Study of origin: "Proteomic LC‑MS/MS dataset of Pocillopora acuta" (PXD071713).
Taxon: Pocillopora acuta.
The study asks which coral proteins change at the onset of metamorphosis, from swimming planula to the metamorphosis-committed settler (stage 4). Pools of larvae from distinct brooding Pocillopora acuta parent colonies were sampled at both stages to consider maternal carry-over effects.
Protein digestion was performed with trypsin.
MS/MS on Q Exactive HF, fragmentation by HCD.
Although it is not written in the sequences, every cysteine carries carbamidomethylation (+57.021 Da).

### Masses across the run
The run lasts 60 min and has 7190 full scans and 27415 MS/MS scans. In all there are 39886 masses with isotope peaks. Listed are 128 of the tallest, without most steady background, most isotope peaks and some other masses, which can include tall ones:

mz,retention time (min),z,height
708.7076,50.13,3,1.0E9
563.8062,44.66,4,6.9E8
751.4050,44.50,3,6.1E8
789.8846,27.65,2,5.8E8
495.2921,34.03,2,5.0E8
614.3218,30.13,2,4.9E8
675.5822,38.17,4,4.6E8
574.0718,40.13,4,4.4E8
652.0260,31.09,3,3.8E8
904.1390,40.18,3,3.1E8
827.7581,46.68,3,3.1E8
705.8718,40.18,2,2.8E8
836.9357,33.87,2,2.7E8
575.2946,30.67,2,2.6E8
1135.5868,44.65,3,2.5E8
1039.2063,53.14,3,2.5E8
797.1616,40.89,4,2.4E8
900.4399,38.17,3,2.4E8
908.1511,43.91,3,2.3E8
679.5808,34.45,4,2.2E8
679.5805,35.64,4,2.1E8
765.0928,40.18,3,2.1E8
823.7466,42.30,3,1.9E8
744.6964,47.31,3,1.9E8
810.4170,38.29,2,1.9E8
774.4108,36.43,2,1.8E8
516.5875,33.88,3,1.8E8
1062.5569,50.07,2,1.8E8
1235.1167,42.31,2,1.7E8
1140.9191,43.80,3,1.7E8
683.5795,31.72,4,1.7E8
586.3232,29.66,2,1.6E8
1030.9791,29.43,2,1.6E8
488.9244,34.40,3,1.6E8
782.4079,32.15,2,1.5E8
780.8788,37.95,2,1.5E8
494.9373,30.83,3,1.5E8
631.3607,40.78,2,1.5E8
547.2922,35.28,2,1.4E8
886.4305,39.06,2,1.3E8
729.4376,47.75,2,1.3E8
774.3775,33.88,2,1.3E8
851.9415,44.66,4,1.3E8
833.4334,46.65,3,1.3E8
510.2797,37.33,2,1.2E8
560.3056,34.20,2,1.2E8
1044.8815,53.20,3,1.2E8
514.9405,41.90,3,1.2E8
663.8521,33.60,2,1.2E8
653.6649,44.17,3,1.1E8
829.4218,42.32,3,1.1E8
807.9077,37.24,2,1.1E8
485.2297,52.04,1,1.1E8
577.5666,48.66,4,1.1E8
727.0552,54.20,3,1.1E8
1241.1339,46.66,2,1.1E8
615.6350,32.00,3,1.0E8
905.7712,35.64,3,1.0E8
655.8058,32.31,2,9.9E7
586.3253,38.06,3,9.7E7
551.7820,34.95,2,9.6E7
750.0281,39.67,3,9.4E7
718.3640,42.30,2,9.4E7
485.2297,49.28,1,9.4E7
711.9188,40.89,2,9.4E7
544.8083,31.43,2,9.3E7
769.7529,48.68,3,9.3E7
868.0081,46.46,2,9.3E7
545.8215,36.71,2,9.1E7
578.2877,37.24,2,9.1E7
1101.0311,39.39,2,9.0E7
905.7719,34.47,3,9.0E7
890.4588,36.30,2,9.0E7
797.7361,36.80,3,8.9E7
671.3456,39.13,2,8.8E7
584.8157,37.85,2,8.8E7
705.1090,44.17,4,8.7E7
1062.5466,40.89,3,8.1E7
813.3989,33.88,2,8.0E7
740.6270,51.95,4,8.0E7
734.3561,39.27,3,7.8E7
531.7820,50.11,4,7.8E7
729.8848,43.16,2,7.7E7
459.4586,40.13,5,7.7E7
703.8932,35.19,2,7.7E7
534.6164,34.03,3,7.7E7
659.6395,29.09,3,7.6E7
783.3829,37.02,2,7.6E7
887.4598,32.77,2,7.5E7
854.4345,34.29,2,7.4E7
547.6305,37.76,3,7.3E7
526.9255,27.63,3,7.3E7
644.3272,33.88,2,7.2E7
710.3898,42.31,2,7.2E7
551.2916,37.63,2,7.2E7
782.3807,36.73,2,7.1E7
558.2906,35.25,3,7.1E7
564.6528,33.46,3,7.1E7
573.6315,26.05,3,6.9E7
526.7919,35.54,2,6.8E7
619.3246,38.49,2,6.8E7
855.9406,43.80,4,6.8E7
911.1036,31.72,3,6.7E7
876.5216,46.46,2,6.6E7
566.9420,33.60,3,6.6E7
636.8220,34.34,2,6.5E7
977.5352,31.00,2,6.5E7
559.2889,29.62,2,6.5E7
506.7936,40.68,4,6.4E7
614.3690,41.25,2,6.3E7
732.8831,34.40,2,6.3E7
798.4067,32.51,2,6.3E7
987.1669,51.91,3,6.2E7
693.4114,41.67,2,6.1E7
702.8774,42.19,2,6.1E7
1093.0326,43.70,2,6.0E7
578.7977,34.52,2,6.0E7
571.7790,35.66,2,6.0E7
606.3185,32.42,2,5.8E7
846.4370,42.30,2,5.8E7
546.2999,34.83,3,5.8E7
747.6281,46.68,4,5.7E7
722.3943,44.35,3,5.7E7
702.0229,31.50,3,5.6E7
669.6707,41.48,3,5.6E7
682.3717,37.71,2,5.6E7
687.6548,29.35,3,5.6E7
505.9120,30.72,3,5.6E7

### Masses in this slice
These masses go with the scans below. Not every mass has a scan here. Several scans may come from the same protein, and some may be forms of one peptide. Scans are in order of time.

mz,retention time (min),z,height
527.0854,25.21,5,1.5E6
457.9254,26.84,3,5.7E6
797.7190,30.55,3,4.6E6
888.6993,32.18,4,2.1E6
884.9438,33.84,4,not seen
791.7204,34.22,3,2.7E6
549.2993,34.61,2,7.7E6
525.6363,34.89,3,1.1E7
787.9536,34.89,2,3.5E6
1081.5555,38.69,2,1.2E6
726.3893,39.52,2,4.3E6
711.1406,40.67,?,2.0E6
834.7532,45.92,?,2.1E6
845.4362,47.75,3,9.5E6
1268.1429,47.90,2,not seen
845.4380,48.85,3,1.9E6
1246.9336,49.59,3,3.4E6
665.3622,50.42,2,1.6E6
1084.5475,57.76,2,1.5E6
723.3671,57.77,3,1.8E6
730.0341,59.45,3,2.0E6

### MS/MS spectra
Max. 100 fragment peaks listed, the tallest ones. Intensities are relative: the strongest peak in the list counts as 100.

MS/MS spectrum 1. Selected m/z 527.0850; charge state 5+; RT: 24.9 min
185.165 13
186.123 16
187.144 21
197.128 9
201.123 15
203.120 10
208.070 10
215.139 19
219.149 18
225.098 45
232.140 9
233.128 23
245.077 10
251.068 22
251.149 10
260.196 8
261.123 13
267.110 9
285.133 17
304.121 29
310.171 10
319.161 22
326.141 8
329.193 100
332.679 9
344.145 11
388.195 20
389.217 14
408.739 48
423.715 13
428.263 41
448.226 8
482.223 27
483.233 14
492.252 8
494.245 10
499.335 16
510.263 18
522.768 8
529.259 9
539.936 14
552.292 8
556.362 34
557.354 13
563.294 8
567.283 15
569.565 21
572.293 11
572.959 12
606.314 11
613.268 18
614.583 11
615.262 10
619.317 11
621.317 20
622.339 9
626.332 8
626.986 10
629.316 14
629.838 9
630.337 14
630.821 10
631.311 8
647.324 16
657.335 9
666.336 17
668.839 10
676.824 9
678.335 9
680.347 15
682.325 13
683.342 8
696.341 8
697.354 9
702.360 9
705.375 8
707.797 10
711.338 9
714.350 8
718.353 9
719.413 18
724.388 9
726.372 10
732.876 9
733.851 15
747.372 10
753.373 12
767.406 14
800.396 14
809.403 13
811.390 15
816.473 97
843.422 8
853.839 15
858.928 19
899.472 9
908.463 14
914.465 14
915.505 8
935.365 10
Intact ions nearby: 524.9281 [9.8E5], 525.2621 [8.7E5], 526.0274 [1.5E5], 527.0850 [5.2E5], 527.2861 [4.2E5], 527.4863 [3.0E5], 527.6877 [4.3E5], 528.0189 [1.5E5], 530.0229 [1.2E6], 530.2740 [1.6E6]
Matches:
- SHTLAHQAASAGKLEDVVPYKVPGR, probability 99%
From: Trifunctional enzyme subunit beta, mitochondrial (PMEA_00003639, A0AAU9WAQ3, Pocillopora meandrina)
Explained peaks: y2+ +GR 232.14, y3+ +P 329.19, y4+ +V 428.26, y5+ +K 556.36, y5+++ 186.12, y6+ +Y 719.41, y7+ +P 816.47, y7++ 408.74, y11++ 629.84, b2+ +SH 225.10, b3+ +T 326.14, b5+ +LA 510.26, b6+ +H 647.32, b7++ +Q 388.20, b8++ +A 423.72, b13++ 630.82, b16++ +LED 809.40, b16+++ 539.94, b17++ +V 858.93, b17+++ 572.96, b18++ +V 908.46, b5-H2O+ 492.25, b6-H2O+ 629.32, b11-H2O++ 529.26, b16-H2O++ 800.40, b18-H2O++ 899.47, internal TL-CO 187.14, internal VP 197.13, internal TL 215.14, internal PY-CO 233.13, internal ED 245.08, internal PY 261.12, internal EDV 344.15, internal PYK 389.22

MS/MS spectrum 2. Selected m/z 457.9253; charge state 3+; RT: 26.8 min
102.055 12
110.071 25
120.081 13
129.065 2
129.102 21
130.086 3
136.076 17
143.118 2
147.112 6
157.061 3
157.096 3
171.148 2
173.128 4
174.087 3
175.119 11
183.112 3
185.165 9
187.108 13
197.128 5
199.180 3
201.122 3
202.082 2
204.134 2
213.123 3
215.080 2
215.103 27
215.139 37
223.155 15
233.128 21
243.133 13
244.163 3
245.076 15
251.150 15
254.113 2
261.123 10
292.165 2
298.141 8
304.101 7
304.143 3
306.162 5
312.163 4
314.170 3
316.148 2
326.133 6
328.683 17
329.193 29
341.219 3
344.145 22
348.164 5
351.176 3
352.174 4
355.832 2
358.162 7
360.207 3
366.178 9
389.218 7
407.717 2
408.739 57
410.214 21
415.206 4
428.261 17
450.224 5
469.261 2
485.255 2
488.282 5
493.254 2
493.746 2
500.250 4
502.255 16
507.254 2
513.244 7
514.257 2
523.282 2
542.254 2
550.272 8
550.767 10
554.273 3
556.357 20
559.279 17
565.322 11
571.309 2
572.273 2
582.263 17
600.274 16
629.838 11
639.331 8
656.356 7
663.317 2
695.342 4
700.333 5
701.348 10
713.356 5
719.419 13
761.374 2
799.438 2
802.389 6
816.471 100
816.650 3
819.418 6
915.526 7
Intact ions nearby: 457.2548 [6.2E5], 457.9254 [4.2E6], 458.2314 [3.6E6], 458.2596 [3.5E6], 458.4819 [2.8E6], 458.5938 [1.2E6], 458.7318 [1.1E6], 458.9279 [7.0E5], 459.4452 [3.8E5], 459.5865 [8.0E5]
Relative to scan 1, the neutral mass is about 1259.63 Da lighter. Recurring here: that scan's y3+, y4+, y5+, y6+, y7+, y7++ and y11++.
Matches:
- LEDVVPYKVPGR, probability 99%
From: Trifunctional enzyme subunit beta, mitochondrial (PMEA_00003639, A0AAU9WAQ3, Pocillopora meandrina)
Explained peaks: y1+ +R 175.12, y3+ +PG 329.19, y4+ +V 428.26, y5+ +K 556.36, y6+ +Y 719.42, y7+ +P 816.47, y7++ 408.74, y10++ +DVV 565.32, y11++ +E 629.84, b2+ +LE 243.13, b3+ +D 358.16, y3-NH3+ 312.16, y7-NH3+ 799.44, a2+ 215.14, internal DVV 314.17, internal EDV-H2O 326.13, internal EDV 344.15, internal PYK 389.22, internal VPYK 488.28, immonium E 102.06, immonium Y 136.08

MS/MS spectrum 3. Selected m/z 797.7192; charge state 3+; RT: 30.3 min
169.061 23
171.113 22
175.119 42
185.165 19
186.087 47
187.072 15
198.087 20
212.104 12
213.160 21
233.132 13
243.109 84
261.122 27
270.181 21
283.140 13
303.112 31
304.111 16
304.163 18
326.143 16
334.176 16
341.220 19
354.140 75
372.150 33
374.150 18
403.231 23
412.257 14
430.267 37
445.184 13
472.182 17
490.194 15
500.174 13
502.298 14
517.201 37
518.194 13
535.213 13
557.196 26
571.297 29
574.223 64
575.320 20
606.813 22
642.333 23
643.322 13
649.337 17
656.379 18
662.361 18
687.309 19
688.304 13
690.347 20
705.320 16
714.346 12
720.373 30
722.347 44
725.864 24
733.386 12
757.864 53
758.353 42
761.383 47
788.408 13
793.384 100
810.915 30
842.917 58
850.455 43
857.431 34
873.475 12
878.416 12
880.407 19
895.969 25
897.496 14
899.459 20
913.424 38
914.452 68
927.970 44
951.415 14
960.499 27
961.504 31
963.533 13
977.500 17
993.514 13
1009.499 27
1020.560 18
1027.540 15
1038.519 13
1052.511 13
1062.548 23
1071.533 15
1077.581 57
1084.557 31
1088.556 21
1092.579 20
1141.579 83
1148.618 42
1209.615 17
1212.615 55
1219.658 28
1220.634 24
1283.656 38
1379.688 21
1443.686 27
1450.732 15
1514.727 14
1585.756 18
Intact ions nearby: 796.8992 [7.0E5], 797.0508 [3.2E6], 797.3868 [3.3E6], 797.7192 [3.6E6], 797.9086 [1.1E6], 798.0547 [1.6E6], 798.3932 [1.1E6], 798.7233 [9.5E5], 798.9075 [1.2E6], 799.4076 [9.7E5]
Matches:
- EGGQYGLVAACAAGGLGHAM[+15.9949]VVER isolated at M+2, probability 99%
From: Trifunctional enzyme subunit beta, mitochondrial (PMEA_00003639, A0AAU9WAQ3, Pocillopora meandrina)
Explained peaks: y1+ +R 175.12, y2+ +E 304.16, y3+ +V 403.23, y4+ +V 502.30, y5+ +M[+15.9949] 649.34, y6+ +A 720.37, y7+ +H 857.43, y8+ +G 914.45, y9+ +L 1027.54, y10+ +G 1084.56, y11+ +G 1141.58, y11++ 571.30, y12+ +A 1212.62, y12++ 606.81, y13+ +A 1283.66, y13++ 642.33, y14+ +C 1443.69, y14++ 722.35, y15+ +A 1514.73, y15++ 757.86, y16+ +A 1585.76, y16++ 793.38, y17++ +V 842.92, y18++ +L 899.46, y19++ +G 927.97, y20++ +Y 1009.50, b2+ +EG 187.07, b4+ +GQ 372.15, b5+ +Y 535.21, b7+ +GL 705.32, y8-CH4SO+ 850.46, y9-CH4SO+ 963.53, y10-CH4SO+ 1020.56, y11-CH4SO+ 1077.58, y12-CH4SO+ 1148.62, y13-CH4SO+ 1219.66, y14-CH4SO+ 1379.69, y14-CH4SO++ 690.35, y15-CH4SO+ 1450.73, y15-CH4SO++ 725.86, y16-CH4SO++ 761.38, y17-CH4SO++ 810.92, y19-CH4SO++ 895.97, y20-CH4SO++ 977.50, b2-H2O+ 169.06, b4-H2O+ 354.14, b5-H2O+ 517.20, b5-NH3+ 518.19, b6-H2O+ 574.22, b7-H2O+ 687.31, internal GL 171.11, internal LV-CO 185.17, internal GQ 186.09, internal LV 213.16, internal GGQ 243.11, internal GLV 270.18, internal AAC 303.11, internal YGL 334.18, internal GLVA 341.22, internal AACA 374.15

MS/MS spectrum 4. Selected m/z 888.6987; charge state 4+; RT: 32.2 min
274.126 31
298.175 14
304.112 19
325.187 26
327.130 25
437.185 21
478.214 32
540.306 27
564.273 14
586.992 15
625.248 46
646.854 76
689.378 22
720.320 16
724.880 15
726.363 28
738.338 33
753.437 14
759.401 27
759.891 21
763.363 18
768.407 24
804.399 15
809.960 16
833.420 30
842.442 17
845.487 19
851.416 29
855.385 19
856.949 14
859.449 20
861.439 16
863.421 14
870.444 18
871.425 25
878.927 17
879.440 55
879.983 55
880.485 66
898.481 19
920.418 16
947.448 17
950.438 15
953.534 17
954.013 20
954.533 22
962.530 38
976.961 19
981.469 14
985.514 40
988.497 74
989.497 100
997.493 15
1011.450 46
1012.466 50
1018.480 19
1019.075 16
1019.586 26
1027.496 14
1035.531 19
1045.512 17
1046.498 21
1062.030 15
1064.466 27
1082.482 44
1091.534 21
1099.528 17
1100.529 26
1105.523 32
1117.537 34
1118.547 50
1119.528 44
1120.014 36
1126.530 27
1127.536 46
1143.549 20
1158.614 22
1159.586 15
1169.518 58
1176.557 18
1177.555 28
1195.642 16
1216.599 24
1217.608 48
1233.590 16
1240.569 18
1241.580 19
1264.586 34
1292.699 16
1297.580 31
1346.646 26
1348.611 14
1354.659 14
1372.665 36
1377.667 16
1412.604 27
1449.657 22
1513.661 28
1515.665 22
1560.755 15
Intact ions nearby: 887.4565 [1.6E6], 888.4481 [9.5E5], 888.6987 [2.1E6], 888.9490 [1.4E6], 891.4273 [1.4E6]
Matches:
- LKPAFVKPHGSVTAANASFLTDGASACLIM[+15.9949]SEDK isolated at M+2, probability 90%
From: Trifunctional enzyme subunit beta, mitochondrial (PMEA_00003639, A0AAU9WAQ3, Pocillopora meandrina)
Explained peaks: y4+ 478.21, y5+ +M[+15.9949] 625.25, y6+ +I 738.34, y7+ +L 851.42, y8+ +C 1011.45, y9+ +A 1082.48, y10+ +S 1169.52, y11+ +A 1240.57, y12+ +G 1297.58, y13+ +D 1412.60, y14+ +T 1513.66, b16++ 809.96, b16+++ 540.31, b17++ +A 845.49, b19++ +SF 962.53, b20++ +L 1019.08, y6-H2O+ 720.32, y7-H2O+ 833.42, y8-CH4SO+ 947.45, y9-H2O+ 1064.47, y10-CH4SO+ 1105.52, y11-CH4SO+ 1176.56, y13-CH4SO+ 1348.61, y14-CH4SO+ 1449.66, b18-H2O++ 879.98, b18-NH3++ 880.49, b19-H2O++ 953.53, b19-NH3++ 954.01, y11-CH4SO+ isotope 1177.56, y11+ isotope 1241.58

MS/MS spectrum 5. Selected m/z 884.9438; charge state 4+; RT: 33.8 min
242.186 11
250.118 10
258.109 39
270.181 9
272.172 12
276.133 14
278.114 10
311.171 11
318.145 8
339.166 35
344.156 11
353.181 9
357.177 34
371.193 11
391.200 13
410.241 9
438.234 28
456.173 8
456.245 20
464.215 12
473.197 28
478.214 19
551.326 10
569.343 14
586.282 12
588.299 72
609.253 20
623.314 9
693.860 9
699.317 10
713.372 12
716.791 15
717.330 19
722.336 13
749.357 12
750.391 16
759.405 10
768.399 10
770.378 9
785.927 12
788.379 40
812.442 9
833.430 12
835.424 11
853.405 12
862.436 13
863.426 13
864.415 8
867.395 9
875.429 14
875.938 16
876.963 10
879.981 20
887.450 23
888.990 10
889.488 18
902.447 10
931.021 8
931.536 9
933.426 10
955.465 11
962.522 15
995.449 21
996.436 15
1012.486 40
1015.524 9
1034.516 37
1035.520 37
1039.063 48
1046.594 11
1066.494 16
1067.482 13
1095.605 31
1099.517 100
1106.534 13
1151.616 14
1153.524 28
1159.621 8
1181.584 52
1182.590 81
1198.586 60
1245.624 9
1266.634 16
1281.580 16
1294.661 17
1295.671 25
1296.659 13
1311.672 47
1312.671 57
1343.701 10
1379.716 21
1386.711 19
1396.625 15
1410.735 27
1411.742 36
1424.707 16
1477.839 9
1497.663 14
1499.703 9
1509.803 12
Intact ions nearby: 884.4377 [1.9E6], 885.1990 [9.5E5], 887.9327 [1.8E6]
Matches:
- LKPAFVKPHGSVTAANASFLTDGASACLIMSEDK isolated at M+3, probability 70%
- LKPAFVKPHGSVTAAN[+0.9840]ASFLTDGASACLIMSEDK isolated at M+2, probability 20%
A deamidated peptide is hard to tell from a heavier isotope of the unmodified one.
From: Trifunctional enzyme subunit beta, mitochondrial (PMEA_00003639, A0AAU9WAQ3, Pocillopora meandrina)
Explained peaks for the first candidate: y4+ 478.21, y5+ +M 609.25, y6+ +I 722.34, y7+ +L 835.42, y8+ +C 995.45, y9+ +A 1066.49, y10+ +S 1153.52, y12+ +GA 1281.58, y13+ +D 1396.63, y14+ +T 1497.66, b2+ +LK 242.19, b18++ 888.99, b19++ +F 962.52, b18-H2O++ 879.98, b18++ isotope 889.49

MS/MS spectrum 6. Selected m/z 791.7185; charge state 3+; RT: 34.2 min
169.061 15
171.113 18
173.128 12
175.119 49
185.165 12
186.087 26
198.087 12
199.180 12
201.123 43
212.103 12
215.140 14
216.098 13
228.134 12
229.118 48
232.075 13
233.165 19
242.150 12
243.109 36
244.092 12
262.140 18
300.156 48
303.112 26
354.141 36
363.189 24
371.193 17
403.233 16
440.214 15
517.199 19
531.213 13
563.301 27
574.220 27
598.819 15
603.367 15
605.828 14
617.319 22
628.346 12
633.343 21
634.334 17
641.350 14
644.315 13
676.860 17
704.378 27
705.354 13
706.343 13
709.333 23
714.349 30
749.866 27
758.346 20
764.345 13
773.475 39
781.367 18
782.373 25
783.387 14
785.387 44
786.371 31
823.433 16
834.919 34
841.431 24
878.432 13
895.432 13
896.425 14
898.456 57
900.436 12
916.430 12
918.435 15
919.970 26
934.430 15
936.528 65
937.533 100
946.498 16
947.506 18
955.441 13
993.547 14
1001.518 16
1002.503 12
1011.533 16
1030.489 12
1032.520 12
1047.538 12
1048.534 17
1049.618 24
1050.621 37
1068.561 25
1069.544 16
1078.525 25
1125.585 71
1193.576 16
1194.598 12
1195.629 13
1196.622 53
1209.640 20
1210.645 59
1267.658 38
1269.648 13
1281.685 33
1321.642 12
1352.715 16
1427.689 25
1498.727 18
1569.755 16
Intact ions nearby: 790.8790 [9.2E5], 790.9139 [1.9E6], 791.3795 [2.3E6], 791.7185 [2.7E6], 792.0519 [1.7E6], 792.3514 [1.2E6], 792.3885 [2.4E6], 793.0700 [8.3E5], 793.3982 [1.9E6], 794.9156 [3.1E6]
Matches:
- EGGQYGLVAACAAGGLGHAMVVER, probability 99%
From: Trifunctional enzyme subunit beta, mitochondrial (PMEA_00003639, A0AAU9WAQ3, Pocillopora meandrina)
Explained peaks: y1+ +R 175.12, y3+ +VE 403.23, y5+ +MV 633.34, y6+ +A 704.38, y7+ +H 841.43, y8+ +G 898.46, y9+ +L 1011.53, y10+ +G 1068.56, y11+ +G 1125.59, y11++ 563.30, y12+ +A 1196.62, y12++ 598.82, y13+ +A 1267.66, y13++ 634.33, y14+ +C 1427.69, y14++ 714.35, y15+ +A 1498.73, y15++ 749.87, y16+ +A 1569.76, y16++ 785.39, y17++ +V 834.92, y19++ +GL 919.97, b3+ +EGG 244.09, y7-H2O+ 823.43, b2-H2O+ 169.06, b4-H2O+ 354.14, b5-H2O+ 517.20, b6-H2O+ 574.22, b8-H2O+ 786.37, a3+ 216.10, internal AGG 186.09, internal GGL 228.13, internal VAA 242.15, internal GGQ 243.11, internal AAC 303.11
Looks chimeric with: DLAACIYGLSNVKR, charge 2, m/z 790.41; its peaks: b2+ 229.12, b3+ 300.16, b4+ 371.19, y8+ 936.53, y9+ 1049.62, y10+ 1209.64

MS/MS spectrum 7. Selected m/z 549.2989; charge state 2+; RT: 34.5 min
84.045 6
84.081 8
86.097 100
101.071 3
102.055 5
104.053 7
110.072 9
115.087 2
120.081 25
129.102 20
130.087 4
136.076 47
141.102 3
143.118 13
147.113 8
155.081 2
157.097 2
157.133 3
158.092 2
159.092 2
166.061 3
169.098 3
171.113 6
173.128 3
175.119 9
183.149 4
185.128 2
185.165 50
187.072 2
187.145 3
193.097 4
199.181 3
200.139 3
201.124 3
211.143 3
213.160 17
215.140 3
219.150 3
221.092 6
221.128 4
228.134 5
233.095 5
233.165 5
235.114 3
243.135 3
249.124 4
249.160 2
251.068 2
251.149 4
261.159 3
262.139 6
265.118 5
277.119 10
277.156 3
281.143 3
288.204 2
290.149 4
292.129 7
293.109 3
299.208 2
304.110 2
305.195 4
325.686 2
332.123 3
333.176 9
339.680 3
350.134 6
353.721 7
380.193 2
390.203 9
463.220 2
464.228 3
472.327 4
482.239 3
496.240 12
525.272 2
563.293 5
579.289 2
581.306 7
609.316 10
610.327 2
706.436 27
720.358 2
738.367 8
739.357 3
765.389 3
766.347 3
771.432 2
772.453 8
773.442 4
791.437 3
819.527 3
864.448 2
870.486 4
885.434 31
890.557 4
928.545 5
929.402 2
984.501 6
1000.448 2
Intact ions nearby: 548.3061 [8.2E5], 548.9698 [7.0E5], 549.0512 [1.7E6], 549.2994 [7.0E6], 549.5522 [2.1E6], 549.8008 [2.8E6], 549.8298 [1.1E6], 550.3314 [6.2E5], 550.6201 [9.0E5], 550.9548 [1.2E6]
Matches:
- IVFELYADK, probability 99%
From: Exosome complex component RRP45 (PMEA_00012340, A0AAU9WU01, Pocillopora meandrina)
Explained peaks: y1+ +K 147.11, y2+ +D 262.14, y3+ +A 333.18, y4+ +Y 496.24, y6+ +EL 738.37, y7+ +F 885.43, y8+ +V 984.50, b2+ +IV 213.16, y1-H2O+ 129.10, y1-NH3+ 130.09, y6-H2O+ 720.36, a2+ 185.17, internal AD 187.07, internal EL-CO 215.14, internal EL 243.14, internal FE-CO 249.12, internal LY-CO 249.16, internal FE 277.12, internal LY 277.16, internal YAD 350.13, internal FEL 390.20, internal LYAD 463.22, immonium E-H2O 84.05, immonium K-NH3 84.08, immonium L/I 86.10, immonium E 102.06, immonium F 120.08, immonium Y 136.08

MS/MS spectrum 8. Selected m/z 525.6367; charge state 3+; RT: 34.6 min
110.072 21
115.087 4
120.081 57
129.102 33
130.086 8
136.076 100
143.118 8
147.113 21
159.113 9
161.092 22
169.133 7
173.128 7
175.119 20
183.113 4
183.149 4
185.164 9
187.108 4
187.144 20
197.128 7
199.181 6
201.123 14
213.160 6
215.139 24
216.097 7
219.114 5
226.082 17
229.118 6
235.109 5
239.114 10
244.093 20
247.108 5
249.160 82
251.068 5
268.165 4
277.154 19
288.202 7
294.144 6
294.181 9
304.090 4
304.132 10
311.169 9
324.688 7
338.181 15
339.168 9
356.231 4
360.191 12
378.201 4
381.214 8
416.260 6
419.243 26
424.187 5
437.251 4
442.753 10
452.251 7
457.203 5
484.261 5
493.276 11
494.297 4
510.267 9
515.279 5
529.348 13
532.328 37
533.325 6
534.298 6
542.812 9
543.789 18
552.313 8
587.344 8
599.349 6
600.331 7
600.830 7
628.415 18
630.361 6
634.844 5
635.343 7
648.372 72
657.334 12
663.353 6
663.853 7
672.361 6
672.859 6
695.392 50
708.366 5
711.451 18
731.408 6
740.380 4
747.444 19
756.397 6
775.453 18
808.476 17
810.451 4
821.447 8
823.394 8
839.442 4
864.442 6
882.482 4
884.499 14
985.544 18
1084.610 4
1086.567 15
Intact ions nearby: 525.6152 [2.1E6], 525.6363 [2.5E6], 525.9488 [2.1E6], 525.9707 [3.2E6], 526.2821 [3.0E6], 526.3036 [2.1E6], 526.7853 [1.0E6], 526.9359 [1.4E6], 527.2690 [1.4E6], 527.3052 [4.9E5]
Matches:
- LYTLVTHVPVASFK, probability 99%
From: Large ribosomal subunit protein eL31 (pdam_00001732, A0A3M6UPV7, Pocillopora damicornis)
Explained peaks: y1+ +K 147.11, y2+ +F 294.18, y3+ +S 381.21, y4+ +A 452.25, y6+ +PV 648.37, y6++ 324.69, y7+ +V 747.44, y8+ +H 884.50, y8++ 442.75, y9+ +T 985.54, y9++ 493.28, y10+ +V 1084.61, y10++ 542.81, y11++ +L 599.35, y13++ +YT 731.41, b2+ +LY 277.15, b3+ +T 378.20, y1-H2O+ 129.10, y1-NH3+ 130.09, y6-H2O+ 630.36, b3-H2O+ 360.19, b7-H2O+ 810.45, a2+ 249.16, internal VP-CO 169.13, internal VT-CO 173.13, internal VT-H2O 183.11, internal LV-CO 185.16, internal TL-CO 187.14, internal VP 197.13, internal VT 201.12, internal LV 213.16, internal TL 215.14, internal SF 235.11, internal TH 239.11, internal PVA 268.17, internal VTH 338.18, internal VTHV 437.25, immonium H 110.07, immonium F 120.08, immonium Y 136.08

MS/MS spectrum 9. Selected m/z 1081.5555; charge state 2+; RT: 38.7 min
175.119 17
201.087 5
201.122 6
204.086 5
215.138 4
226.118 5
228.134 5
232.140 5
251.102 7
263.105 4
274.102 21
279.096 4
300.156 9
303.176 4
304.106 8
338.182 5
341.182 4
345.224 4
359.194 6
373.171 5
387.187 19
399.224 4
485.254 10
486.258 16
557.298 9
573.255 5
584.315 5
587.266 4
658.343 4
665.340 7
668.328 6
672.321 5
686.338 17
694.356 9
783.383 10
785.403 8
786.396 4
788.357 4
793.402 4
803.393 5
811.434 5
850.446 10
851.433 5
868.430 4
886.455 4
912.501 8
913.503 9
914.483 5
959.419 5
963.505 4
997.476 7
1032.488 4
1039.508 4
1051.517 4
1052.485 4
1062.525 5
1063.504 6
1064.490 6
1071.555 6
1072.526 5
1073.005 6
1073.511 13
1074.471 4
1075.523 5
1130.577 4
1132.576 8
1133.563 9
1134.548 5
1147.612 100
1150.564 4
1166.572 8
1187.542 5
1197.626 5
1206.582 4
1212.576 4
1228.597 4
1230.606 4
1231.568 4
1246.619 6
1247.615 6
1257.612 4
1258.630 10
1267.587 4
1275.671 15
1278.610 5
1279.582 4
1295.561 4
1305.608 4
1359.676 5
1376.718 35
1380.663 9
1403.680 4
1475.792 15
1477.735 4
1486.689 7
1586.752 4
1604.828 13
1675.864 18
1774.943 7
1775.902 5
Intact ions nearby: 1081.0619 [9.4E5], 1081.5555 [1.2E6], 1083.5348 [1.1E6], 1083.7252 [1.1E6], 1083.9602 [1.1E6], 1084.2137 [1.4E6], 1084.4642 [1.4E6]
Matches:
- SDAIVAEVTQPSLGVGYEIGR isolated at M+1, probability 98%
From: Putative 2'-deoxynucleoside 5'-phosphate N-hydrolase 1 (pdam_00015751, A0A3M6T6Z8, Pocillopora damicornis)
Explained peaks: y1+ +R 175.12, y2+ +G 232.14, y3+ +I 345.22, y6+ +GYE 694.36, y8+ +GV 850.45, y11+ +PSL 1147.61, y12+ +Q 1275.67, y13+ +T 1376.72, y14+ +V 1475.79, y15+ +E 1604.83, y16+ +A 1675.86, y17+ +V 1774.94, b3+ +SDA 274.10, b4+ +I 387.19, b5+ +V 486.26, b6+ +A 557.30, b7+ +E 686.34, b8+ +V 785.40, b9+ +T 886.46, y11-NH3+ 1130.58, y12-NH3+ 1258.63, y13-NH3+ 1359.68, b7-H2O+ 668.33, b9-H2O+ 868.43, b10-NH3+ 997.48, a4+ 359.19, a7+ 658.34, internal AE 201.09, internal VT 201.12, internal QP 226.12, internal DAI 300.16, internal DAIV 399.22

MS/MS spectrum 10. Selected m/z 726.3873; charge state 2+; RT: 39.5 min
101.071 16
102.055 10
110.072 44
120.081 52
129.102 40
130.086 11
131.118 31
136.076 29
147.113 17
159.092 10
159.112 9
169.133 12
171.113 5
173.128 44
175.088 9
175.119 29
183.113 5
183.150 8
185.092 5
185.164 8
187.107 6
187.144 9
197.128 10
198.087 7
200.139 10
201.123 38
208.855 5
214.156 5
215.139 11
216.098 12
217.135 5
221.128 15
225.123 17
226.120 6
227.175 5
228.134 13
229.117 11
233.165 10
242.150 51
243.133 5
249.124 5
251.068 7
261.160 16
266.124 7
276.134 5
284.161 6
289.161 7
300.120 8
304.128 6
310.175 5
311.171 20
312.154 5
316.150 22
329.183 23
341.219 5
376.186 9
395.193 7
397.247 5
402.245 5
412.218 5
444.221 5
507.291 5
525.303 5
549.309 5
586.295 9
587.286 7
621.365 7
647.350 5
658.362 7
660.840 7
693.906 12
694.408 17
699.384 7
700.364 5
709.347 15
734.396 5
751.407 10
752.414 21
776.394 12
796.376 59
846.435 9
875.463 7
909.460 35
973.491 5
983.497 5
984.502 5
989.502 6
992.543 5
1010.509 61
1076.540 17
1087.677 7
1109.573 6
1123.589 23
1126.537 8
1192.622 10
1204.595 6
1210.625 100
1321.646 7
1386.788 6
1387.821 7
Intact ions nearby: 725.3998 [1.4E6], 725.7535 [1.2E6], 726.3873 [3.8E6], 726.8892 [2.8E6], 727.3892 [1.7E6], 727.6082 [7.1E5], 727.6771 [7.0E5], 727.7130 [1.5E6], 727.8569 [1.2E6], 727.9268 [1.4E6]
Matches:
- IQSLTISCFLNR, probability 99%
From: Exosome complex component RRP45 (PMEA_00012340, A0AAU9WU01, Pocillopora meandrina)
Explained peaks: y1+ +R 175.12, y2+ +N 289.16, y3+ +L 402.25, y4+ +F 549.31, y5+ +C 709.35, y6+ +S 796.38, y7+ +I 909.46, y8+ +T 1010.51, y9+ +L 1123.59, y10+ +S 1210.63, b2+ +IQ 242.15, b3+ +S 329.18, y10-H2O+ 1192.62, y11-NH3+ 1321.65, y11-H2O++ 660.84, b2-NH3+ 225.12, b3-H2O+ 311.17, b3-NH3+ 312.15, b5-H2O+ 525.30, a2+ 214.16, immonium Q 101.07, immonium F 120.08

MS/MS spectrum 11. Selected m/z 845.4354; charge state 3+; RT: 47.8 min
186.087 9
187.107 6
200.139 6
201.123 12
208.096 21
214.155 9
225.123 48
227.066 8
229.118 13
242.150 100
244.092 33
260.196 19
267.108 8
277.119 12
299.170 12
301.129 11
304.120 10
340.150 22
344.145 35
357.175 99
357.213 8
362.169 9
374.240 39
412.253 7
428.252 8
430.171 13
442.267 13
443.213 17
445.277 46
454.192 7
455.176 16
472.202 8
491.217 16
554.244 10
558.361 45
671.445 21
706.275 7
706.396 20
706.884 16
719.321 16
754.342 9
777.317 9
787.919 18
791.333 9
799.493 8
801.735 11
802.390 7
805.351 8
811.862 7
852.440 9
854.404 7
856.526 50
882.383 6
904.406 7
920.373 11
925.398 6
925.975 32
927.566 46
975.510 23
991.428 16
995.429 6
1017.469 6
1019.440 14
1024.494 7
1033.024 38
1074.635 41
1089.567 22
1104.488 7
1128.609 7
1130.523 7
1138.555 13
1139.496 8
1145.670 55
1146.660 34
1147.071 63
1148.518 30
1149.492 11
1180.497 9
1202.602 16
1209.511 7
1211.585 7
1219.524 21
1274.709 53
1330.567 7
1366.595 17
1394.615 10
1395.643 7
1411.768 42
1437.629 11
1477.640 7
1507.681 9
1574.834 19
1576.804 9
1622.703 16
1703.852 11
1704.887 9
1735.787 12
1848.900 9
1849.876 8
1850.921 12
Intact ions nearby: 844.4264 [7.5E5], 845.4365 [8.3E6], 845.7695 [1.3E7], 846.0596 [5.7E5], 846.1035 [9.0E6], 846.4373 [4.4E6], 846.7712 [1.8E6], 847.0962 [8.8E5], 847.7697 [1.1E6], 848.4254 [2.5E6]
Matches:
- LQDIDVFEYHEAFAGQILANLK, probability 99%
From: Trifunctional enzyme subunit beta, mitochondrial (PMEA_00003639, A0AAU9WAQ3, Pocillopora meandrina)
Explained peaks: y2+ +LK 260.20, y3+ +N 374.24, y4+ +A 445.28, y5+ +L 558.36, y6+ +I 671.45, y7+ +Q 799.49, y8+ +G 856.53, y9+ +A 927.57, y10+ +F 1074.64, y11+ +A 1145.67, y12+ +E 1274.71, y13+ +H 1411.77, y13++ 706.40, y14+ +Y 1574.83, y14++ 787.92, y15++ +E 852.44, y16+ +F 1850.92, y16++ 925.98, y17++ +V 975.51, y18++ +D 1033.02, y19++ +I 1089.57, y20++ +D 1147.07, b2+ +LQ 242.15, b3+ +D 357.18, b15+ 1735.79, y3-NH3+ 357.21, y4-NH3+ 428.25, y20-NH3++ 1138.56, y21-NH3++ 1202.60, b2-NH3+ 225.12, b3-NH3+ 340.15, a2+ 214.16, internal GQ 186.09, internal DI-CO 201.12, internal DI 229.12, internal QD 244.09, internal HE 267.11, internal FE 277.12, internal GQI 299.17, internal YH 301.13, internal DID 344.15, internal DVF 362.17, internal GQIL 412.25, internal EYH 430.17, internal DIDV 443.21, internal QDID 472.20, internal DVFE 491.22

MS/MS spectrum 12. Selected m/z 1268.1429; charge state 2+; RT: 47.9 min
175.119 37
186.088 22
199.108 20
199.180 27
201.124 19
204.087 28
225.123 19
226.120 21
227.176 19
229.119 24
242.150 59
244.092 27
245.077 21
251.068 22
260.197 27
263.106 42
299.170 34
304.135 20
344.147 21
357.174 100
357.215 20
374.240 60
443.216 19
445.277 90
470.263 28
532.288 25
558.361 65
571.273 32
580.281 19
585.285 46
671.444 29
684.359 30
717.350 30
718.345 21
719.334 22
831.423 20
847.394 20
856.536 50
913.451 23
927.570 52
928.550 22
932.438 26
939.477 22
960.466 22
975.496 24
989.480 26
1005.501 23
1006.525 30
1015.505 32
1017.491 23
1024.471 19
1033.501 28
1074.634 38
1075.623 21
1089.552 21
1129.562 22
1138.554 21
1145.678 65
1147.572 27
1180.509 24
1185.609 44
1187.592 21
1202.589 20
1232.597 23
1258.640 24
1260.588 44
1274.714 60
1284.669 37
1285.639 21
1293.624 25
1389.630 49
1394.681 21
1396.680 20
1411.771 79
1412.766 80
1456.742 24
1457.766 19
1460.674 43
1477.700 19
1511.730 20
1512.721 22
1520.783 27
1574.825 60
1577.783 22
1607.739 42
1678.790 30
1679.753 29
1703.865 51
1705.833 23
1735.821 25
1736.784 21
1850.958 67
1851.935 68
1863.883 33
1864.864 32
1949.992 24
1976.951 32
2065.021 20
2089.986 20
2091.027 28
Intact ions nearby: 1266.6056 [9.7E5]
Matches:
- LQDIDVFEYHEAFAGQILANLK isolated at M+1, probability 99%
From: Trifunctional enzyme subunit beta, mitochondrial (PMEA_00003639, A0AAU9WAQ3, Pocillopora meandrina)
Explained peaks: y2+ +LK 260.20, y3+ +N 374.24, y4+ +A 445.28, y5+ +L 558.36, y6+ +I 671.44, y8+ +GQ 856.54, y9+ +A 927.57, y10+ +F 1074.63, y11+ +A 1145.68, y12+ +E 1274.71, y13+ +H 1411.77, y14+ +Y 1574.83, y15+ +E 1703.87, y16+ +F 1850.96, y17+ +V 1949.99, y17++ 975.50, y18+ +D 2065.02, y19++ +I 1089.55, b2+ +LQ 242.15, b3+ +D 357.17, b4+ +I 470.26, b5+ +D 585.29, b6+ +V 684.36, b7+ +F 831.42, b8+ +E 960.47, b10+ +YH 1260.59, b11+ +E 1389.63, b12+ +A 1460.67, b13+ +F 1607.74, b14+ +A 1678.79, b15+ +G 1735.82, b16+ +Q 1863.88, b16++ 932.44, b17+ +I 1976.95, b18+ +L 2089.99, y3-NH3+ 357.22, y20-NH3++ 1138.55, y21-NH3++ 1202.59, b2-NH3+ 225.12, b20-NH3++ 1129.56, b21-H2O++ 1185.61, a10+ 1232.60, prec-H2O++ 1258.64, internal GQ 186.09, internal IL-CO 199.18, internal DI-CO 201.12, internal IL 227.18, internal DI 229.12, internal QD 244.09, internal GQI 299.17, internal DID 344.15, internal DIDV 443.22, y13+ isotope 1412.77

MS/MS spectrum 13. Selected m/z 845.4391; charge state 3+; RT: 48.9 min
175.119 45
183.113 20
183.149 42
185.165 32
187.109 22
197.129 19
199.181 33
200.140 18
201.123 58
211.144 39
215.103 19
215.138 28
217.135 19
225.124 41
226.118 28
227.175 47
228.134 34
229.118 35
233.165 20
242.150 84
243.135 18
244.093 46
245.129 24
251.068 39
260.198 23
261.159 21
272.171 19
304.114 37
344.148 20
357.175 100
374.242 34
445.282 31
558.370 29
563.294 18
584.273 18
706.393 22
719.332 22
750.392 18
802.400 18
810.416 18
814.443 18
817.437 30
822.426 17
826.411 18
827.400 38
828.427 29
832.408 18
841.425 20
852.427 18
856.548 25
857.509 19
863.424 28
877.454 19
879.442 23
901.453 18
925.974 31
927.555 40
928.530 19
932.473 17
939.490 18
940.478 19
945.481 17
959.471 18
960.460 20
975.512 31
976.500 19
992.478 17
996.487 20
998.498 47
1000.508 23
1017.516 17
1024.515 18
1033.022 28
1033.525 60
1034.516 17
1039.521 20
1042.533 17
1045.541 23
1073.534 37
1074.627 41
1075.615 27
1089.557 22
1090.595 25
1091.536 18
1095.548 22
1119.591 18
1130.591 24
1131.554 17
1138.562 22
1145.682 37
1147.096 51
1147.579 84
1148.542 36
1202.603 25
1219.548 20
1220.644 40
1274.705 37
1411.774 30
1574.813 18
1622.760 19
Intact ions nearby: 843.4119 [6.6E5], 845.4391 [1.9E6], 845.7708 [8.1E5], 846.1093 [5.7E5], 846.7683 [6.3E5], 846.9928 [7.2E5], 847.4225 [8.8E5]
The same precursor as scan 11. Shared peaks include that scan's y13++, y14+, y15++, y16++, y17++, y18++, y19++ and y20++.
Matches:
- LQDIDVFEYHEAFAGQILANLK, probability 99%
From: Trifunctional enzyme subunit beta, mitochondrial (PMEA_00003639, A0AAU9WAQ3, Pocillopora meandrina)
Explained peaks: y2+ +LK 260.20, y3+ +N 374.24, y4+ +A 445.28, y5+ +L 558.37, y9+ 927.56, y10+ +F 1074.63, y11+ +A 1145.68, y12+ +E 1274.71, y13+ +H 1411.77, y13++ 706.39, y14+ +Y 1574.81, y15++ +E 852.43, y16++ +F 925.97, y17++ +V 975.51, y18++ +D 1033.02, y19++ +I 1089.56, y20++ +D 1147.10, b2+ +LQ 242.15, b3+ +D 357.18, b8+ 960.46, y18-NH3++ 1024.52, y20-NH3++ 1138.56, y21-NH3++ 1202.60, b2-NH3+ 225.12, a8+ 932.47, y18++ isotope 1033.53

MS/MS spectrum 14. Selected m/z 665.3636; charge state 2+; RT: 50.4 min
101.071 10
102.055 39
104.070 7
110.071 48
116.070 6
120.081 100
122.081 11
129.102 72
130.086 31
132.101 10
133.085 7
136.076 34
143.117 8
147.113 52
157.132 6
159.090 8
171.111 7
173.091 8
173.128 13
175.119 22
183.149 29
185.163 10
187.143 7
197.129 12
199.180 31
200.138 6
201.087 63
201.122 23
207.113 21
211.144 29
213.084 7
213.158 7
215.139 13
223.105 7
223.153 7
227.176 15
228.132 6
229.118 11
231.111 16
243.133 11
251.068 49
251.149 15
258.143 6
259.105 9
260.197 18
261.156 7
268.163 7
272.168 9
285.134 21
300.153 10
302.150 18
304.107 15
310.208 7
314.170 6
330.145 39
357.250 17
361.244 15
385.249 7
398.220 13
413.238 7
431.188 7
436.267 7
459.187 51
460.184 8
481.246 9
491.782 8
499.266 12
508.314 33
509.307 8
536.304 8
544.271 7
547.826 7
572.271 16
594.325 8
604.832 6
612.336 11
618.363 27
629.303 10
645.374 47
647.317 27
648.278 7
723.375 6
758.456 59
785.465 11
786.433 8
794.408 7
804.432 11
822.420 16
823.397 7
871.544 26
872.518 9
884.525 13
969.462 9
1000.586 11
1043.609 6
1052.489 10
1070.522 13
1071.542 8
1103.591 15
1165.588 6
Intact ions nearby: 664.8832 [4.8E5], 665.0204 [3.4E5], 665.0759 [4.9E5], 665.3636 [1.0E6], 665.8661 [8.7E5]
Matches:
- [-17.0265]-QFAEILHFTLK, probability 99%
From: CYRIA/CYRIB Rac1 binding domain-containing protein (pdam_00008869, A0A3M6TK87, Pocillopora damicornis)
Explained peaks: y1+ +K 147.11, y2+ +L 260.20, y3+ +T 361.24, y4+ +F 508.31, y5+ +H 645.37, y6+ +L 758.46, y7+ +I 871.54, y7++ 436.27, y8+ +E 1000.59, y9++ +A 536.30, b2+ +[-17.0265]-QF 259.11, b3+ +A 330.15, b4+ +E 459.19, b5+ +I 572.27, b7+ +LH 822.42, b9+ +FT 1070.52, y1-H2O+ 129.10, y1-NH3+ 130.09, y8-H2O++ 491.78, b10-H2O+ 1165.59, a2+ 231.11, a3+ 302.15, internal AEI 314.17, internal LHF 398.22, internal LHFT 499.27, immonium Q 101.07, immonium E 102.06, immonium H 110.07, immonium F 120.08

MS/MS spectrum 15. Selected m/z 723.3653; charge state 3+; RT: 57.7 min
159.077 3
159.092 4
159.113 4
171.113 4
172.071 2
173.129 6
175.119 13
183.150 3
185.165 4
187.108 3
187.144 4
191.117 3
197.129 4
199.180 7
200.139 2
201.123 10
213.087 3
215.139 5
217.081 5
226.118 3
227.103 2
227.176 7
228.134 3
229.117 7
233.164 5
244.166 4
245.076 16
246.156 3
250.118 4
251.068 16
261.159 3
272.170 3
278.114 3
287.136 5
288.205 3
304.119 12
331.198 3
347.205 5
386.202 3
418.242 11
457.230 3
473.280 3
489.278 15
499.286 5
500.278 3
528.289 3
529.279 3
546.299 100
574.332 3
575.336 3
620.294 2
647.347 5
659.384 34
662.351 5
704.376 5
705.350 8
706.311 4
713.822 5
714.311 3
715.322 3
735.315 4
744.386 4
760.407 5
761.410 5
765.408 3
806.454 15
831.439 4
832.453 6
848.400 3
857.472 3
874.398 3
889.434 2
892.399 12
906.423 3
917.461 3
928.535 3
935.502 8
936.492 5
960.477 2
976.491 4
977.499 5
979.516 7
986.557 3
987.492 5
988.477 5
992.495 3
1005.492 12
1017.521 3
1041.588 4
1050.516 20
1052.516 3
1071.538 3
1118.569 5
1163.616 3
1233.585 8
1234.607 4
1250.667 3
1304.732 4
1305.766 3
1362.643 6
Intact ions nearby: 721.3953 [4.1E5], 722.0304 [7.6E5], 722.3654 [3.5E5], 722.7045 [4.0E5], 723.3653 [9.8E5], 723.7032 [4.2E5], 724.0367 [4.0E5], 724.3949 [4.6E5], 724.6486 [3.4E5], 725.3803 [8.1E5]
Matches:
- VTGQLYDDLIDEFIGAATAR, probability 99%
From: Malic enzyme (pdam_00007308, A0A3M6V1K2, Pocillopora damicornis)
Explained peaks: y1+ +R 175.12, y2+ +A 246.16, y3+ +T 347.21, y4+ +A 418.24, y5+ +A 489.28, y6+ +G 546.30, y7+ +I 659.38, y8+ +F 806.45, y9+ +E 935.50, y10+ +D 1050.52, y11+ +I 1163.62, b2+ +VT 201.12, b4+ +GQ 386.20, b5+ +L 499.29, b6+ +Y 662.35, b8+ +DD 892.40, b9+ +L 1005.49, b10+ +I 1118.57, b11+ +D 1233.59, b12+ +E 1362.64, y6-H2O+ 528.29, y6-NH3+ 529.28, b8-H2O+ 874.40, b9-H2O+ 987.49, b9-NH3+ 988.48, a2+ 173.13, a9+ 977.50, internal TG 159.08, internal IG 171.11, internal LI-CO 199.18, internal DE-CO 217.08, internal LI 227.18, internal DL 229.12, internal FI-CO 233.16, internal DE 245.08, internal FI 261.16, internal TGQ 287.14, internal DDLI 457.23

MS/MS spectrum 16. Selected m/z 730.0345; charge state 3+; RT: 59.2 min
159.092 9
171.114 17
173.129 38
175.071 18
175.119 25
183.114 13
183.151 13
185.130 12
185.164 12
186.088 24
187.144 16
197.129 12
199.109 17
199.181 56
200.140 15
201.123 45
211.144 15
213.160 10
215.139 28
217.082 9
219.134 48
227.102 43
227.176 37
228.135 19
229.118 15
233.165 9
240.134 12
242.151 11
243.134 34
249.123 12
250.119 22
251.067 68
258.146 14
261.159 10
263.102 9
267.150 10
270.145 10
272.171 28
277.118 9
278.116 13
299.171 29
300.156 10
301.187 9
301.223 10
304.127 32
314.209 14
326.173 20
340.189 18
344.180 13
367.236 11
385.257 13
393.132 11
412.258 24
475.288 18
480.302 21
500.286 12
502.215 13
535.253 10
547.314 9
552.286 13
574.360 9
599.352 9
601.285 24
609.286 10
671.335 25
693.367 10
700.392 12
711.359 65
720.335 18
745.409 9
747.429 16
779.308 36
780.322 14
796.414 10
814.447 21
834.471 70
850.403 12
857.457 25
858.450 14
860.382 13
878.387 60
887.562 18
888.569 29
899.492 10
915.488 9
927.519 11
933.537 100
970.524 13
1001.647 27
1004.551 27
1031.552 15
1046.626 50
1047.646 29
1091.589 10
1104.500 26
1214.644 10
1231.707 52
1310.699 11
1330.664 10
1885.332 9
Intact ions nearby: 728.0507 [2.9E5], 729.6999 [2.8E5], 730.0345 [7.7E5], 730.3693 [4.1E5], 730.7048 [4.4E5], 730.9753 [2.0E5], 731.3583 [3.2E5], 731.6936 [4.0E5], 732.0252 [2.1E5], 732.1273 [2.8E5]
Matches:
- NYKEEDVPEILKEFFSSI isolated at M+1, probability 90%
From: Putative 2'-deoxynucleoside 5'-phosphate N-hydrolase 1 (pdam_00015751, A0A3M6T6Z8, Pocillopora damicornis)
Explained peaks: y2+ +SI 219.13, y7+ 857.46, y8+ +L 970.52, b2+ +NY 278.12, b4+ +KE 535.25, b6+ +ED 779.31, b7+ +V 878.39, b9+ +PE 1104.50, b10++ +I 609.29, b11+ +L 1330.66, y2-H2O+ 201.12, b7-H2O+ 860.38, a2+ 250.12

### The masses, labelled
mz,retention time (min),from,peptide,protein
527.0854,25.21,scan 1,SHTLAHQAASAGKLEDVVPYKVPGR,"Trifunctional enzyme subunit beta, mitochondrial (A0AAU9WAQ3)"
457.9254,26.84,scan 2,LEDVVPYKVPGR,"Trifunctional enzyme subunit beta, mitochondrial (A0AAU9WAQ3)"
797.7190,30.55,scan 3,EGGQYGLVAACAAGGLGHAM[+15.9949]VVER isolated at M+2,"Trifunctional enzyme subunit beta, mitochondrial (A0AAU9WAQ3)"
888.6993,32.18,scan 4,LKPAFVKPHGSVTAANASFLTDGASACLIM[+15.9949]SEDK isolated at M+2,"Trifunctional enzyme subunit beta, mitochondrial (A0AAU9WAQ3)"
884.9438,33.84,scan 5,LKPAFVKPHGSVTAANASFLTDGASACLIMSEDK isolated at M+3 (uncertain),"Trifunctional enzyme subunit beta, mitochondrial (A0AAU9WAQ3)"
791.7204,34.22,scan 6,EGGQYGLVAACAAGGLGHAMVVER,"Trifunctional enzyme subunit beta, mitochondrial (A0AAU9WAQ3)"
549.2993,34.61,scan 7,IVFELYADK,Exosome complex component RRP45 (A0AAU9WU01)
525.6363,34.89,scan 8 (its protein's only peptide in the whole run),LYTLVTHVPVASFK,Large ribosomal subunit protein eL31 (A0A3M6UPV7) (rests on one peptide)
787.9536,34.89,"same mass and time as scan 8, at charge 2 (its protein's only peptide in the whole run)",LYTLVTHVPVASFK,Large ribosomal subunit protein eL31 (A0A3M6UPV7) (rests on one peptide)
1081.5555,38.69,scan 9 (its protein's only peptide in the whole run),SDAIVAEVTQPSLGVGYEIGR isolated at M+1,Putative 2'-deoxynucleoside 5'-phosphate N-hydrolase 1 (A0A3M6T6Z8) (rests on one peptide)
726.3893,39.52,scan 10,IQSLTISCFLNR,Exosome complex component RRP45 (A0AAU9WU01)
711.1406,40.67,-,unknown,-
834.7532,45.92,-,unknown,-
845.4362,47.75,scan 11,LQDIDVFEYHEAFAGQILANLK,"Trifunctional enzyme subunit beta, mitochondrial (A0AAU9WAQ3)"
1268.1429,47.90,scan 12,LQDIDVFEYHEAFAGQILANLK isolated at M+1,"Trifunctional enzyme subunit beta, mitochondrial (A0AAU9WAQ3)"
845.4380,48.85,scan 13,LQDIDVFEYHEAFAGQILANLK,"Trifunctional enzyme subunit beta, mitochondrial (A0AAU9WAQ3)"
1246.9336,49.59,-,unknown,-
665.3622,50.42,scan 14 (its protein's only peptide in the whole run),[-17.0265]-QFAEILHFTLK,CYRIA/CYRIB Rac1 binding domain-containing protein (A0A3M6TK87) (rests on one peptide)
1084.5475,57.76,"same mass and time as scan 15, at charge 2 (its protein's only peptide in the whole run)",VTGQLYDDLIDEFIGAATAR,Malic enzyme (A0A3M6V1K2) (rests on one peptide)
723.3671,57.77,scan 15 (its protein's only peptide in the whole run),VTGQLYDDLIDEFIGAATAR,Malic enzyme (A0A3M6V1K2) (rests on one peptide)
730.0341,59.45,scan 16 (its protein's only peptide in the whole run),NYKEEDVPEILKEFFSSI isolated at M+1,Putative 2'-deoxynucleoside 5'-phosphate N-hydrolase 1 (A0A3M6T6Z8) (rests on one peptide)

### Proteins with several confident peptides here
- Scans 1, 2, 3, 4, 5, 6, 11, 12 and 13: 5 peptides of Trifunctional enzyme subunit beta, mitochondrial (PMEA_00003639, A0AAU9WAQ3, Pocillopora meandrina). These scans cover residues 277-301, 322-355, 400-421 and 478-501 of its 504 residues.
- Scans 7 and 10: 2 peptides of Exosome complex component RRP45 (PMEA_00012340, A0AAU9WU01, Pocillopora meandrina). These scans cover residues 23-31 and 276-287 of its 858 residues.
- Scans 9 and 16: 2 peptides of Putative 2'-deoxynucleoside 5'-phosphate N-hydrolase 1 (pdam_00015751, A0A3M6T6Z8, Pocillopora damicornis). These scans cover residues 70-90 and 126-143 of its 143 residues.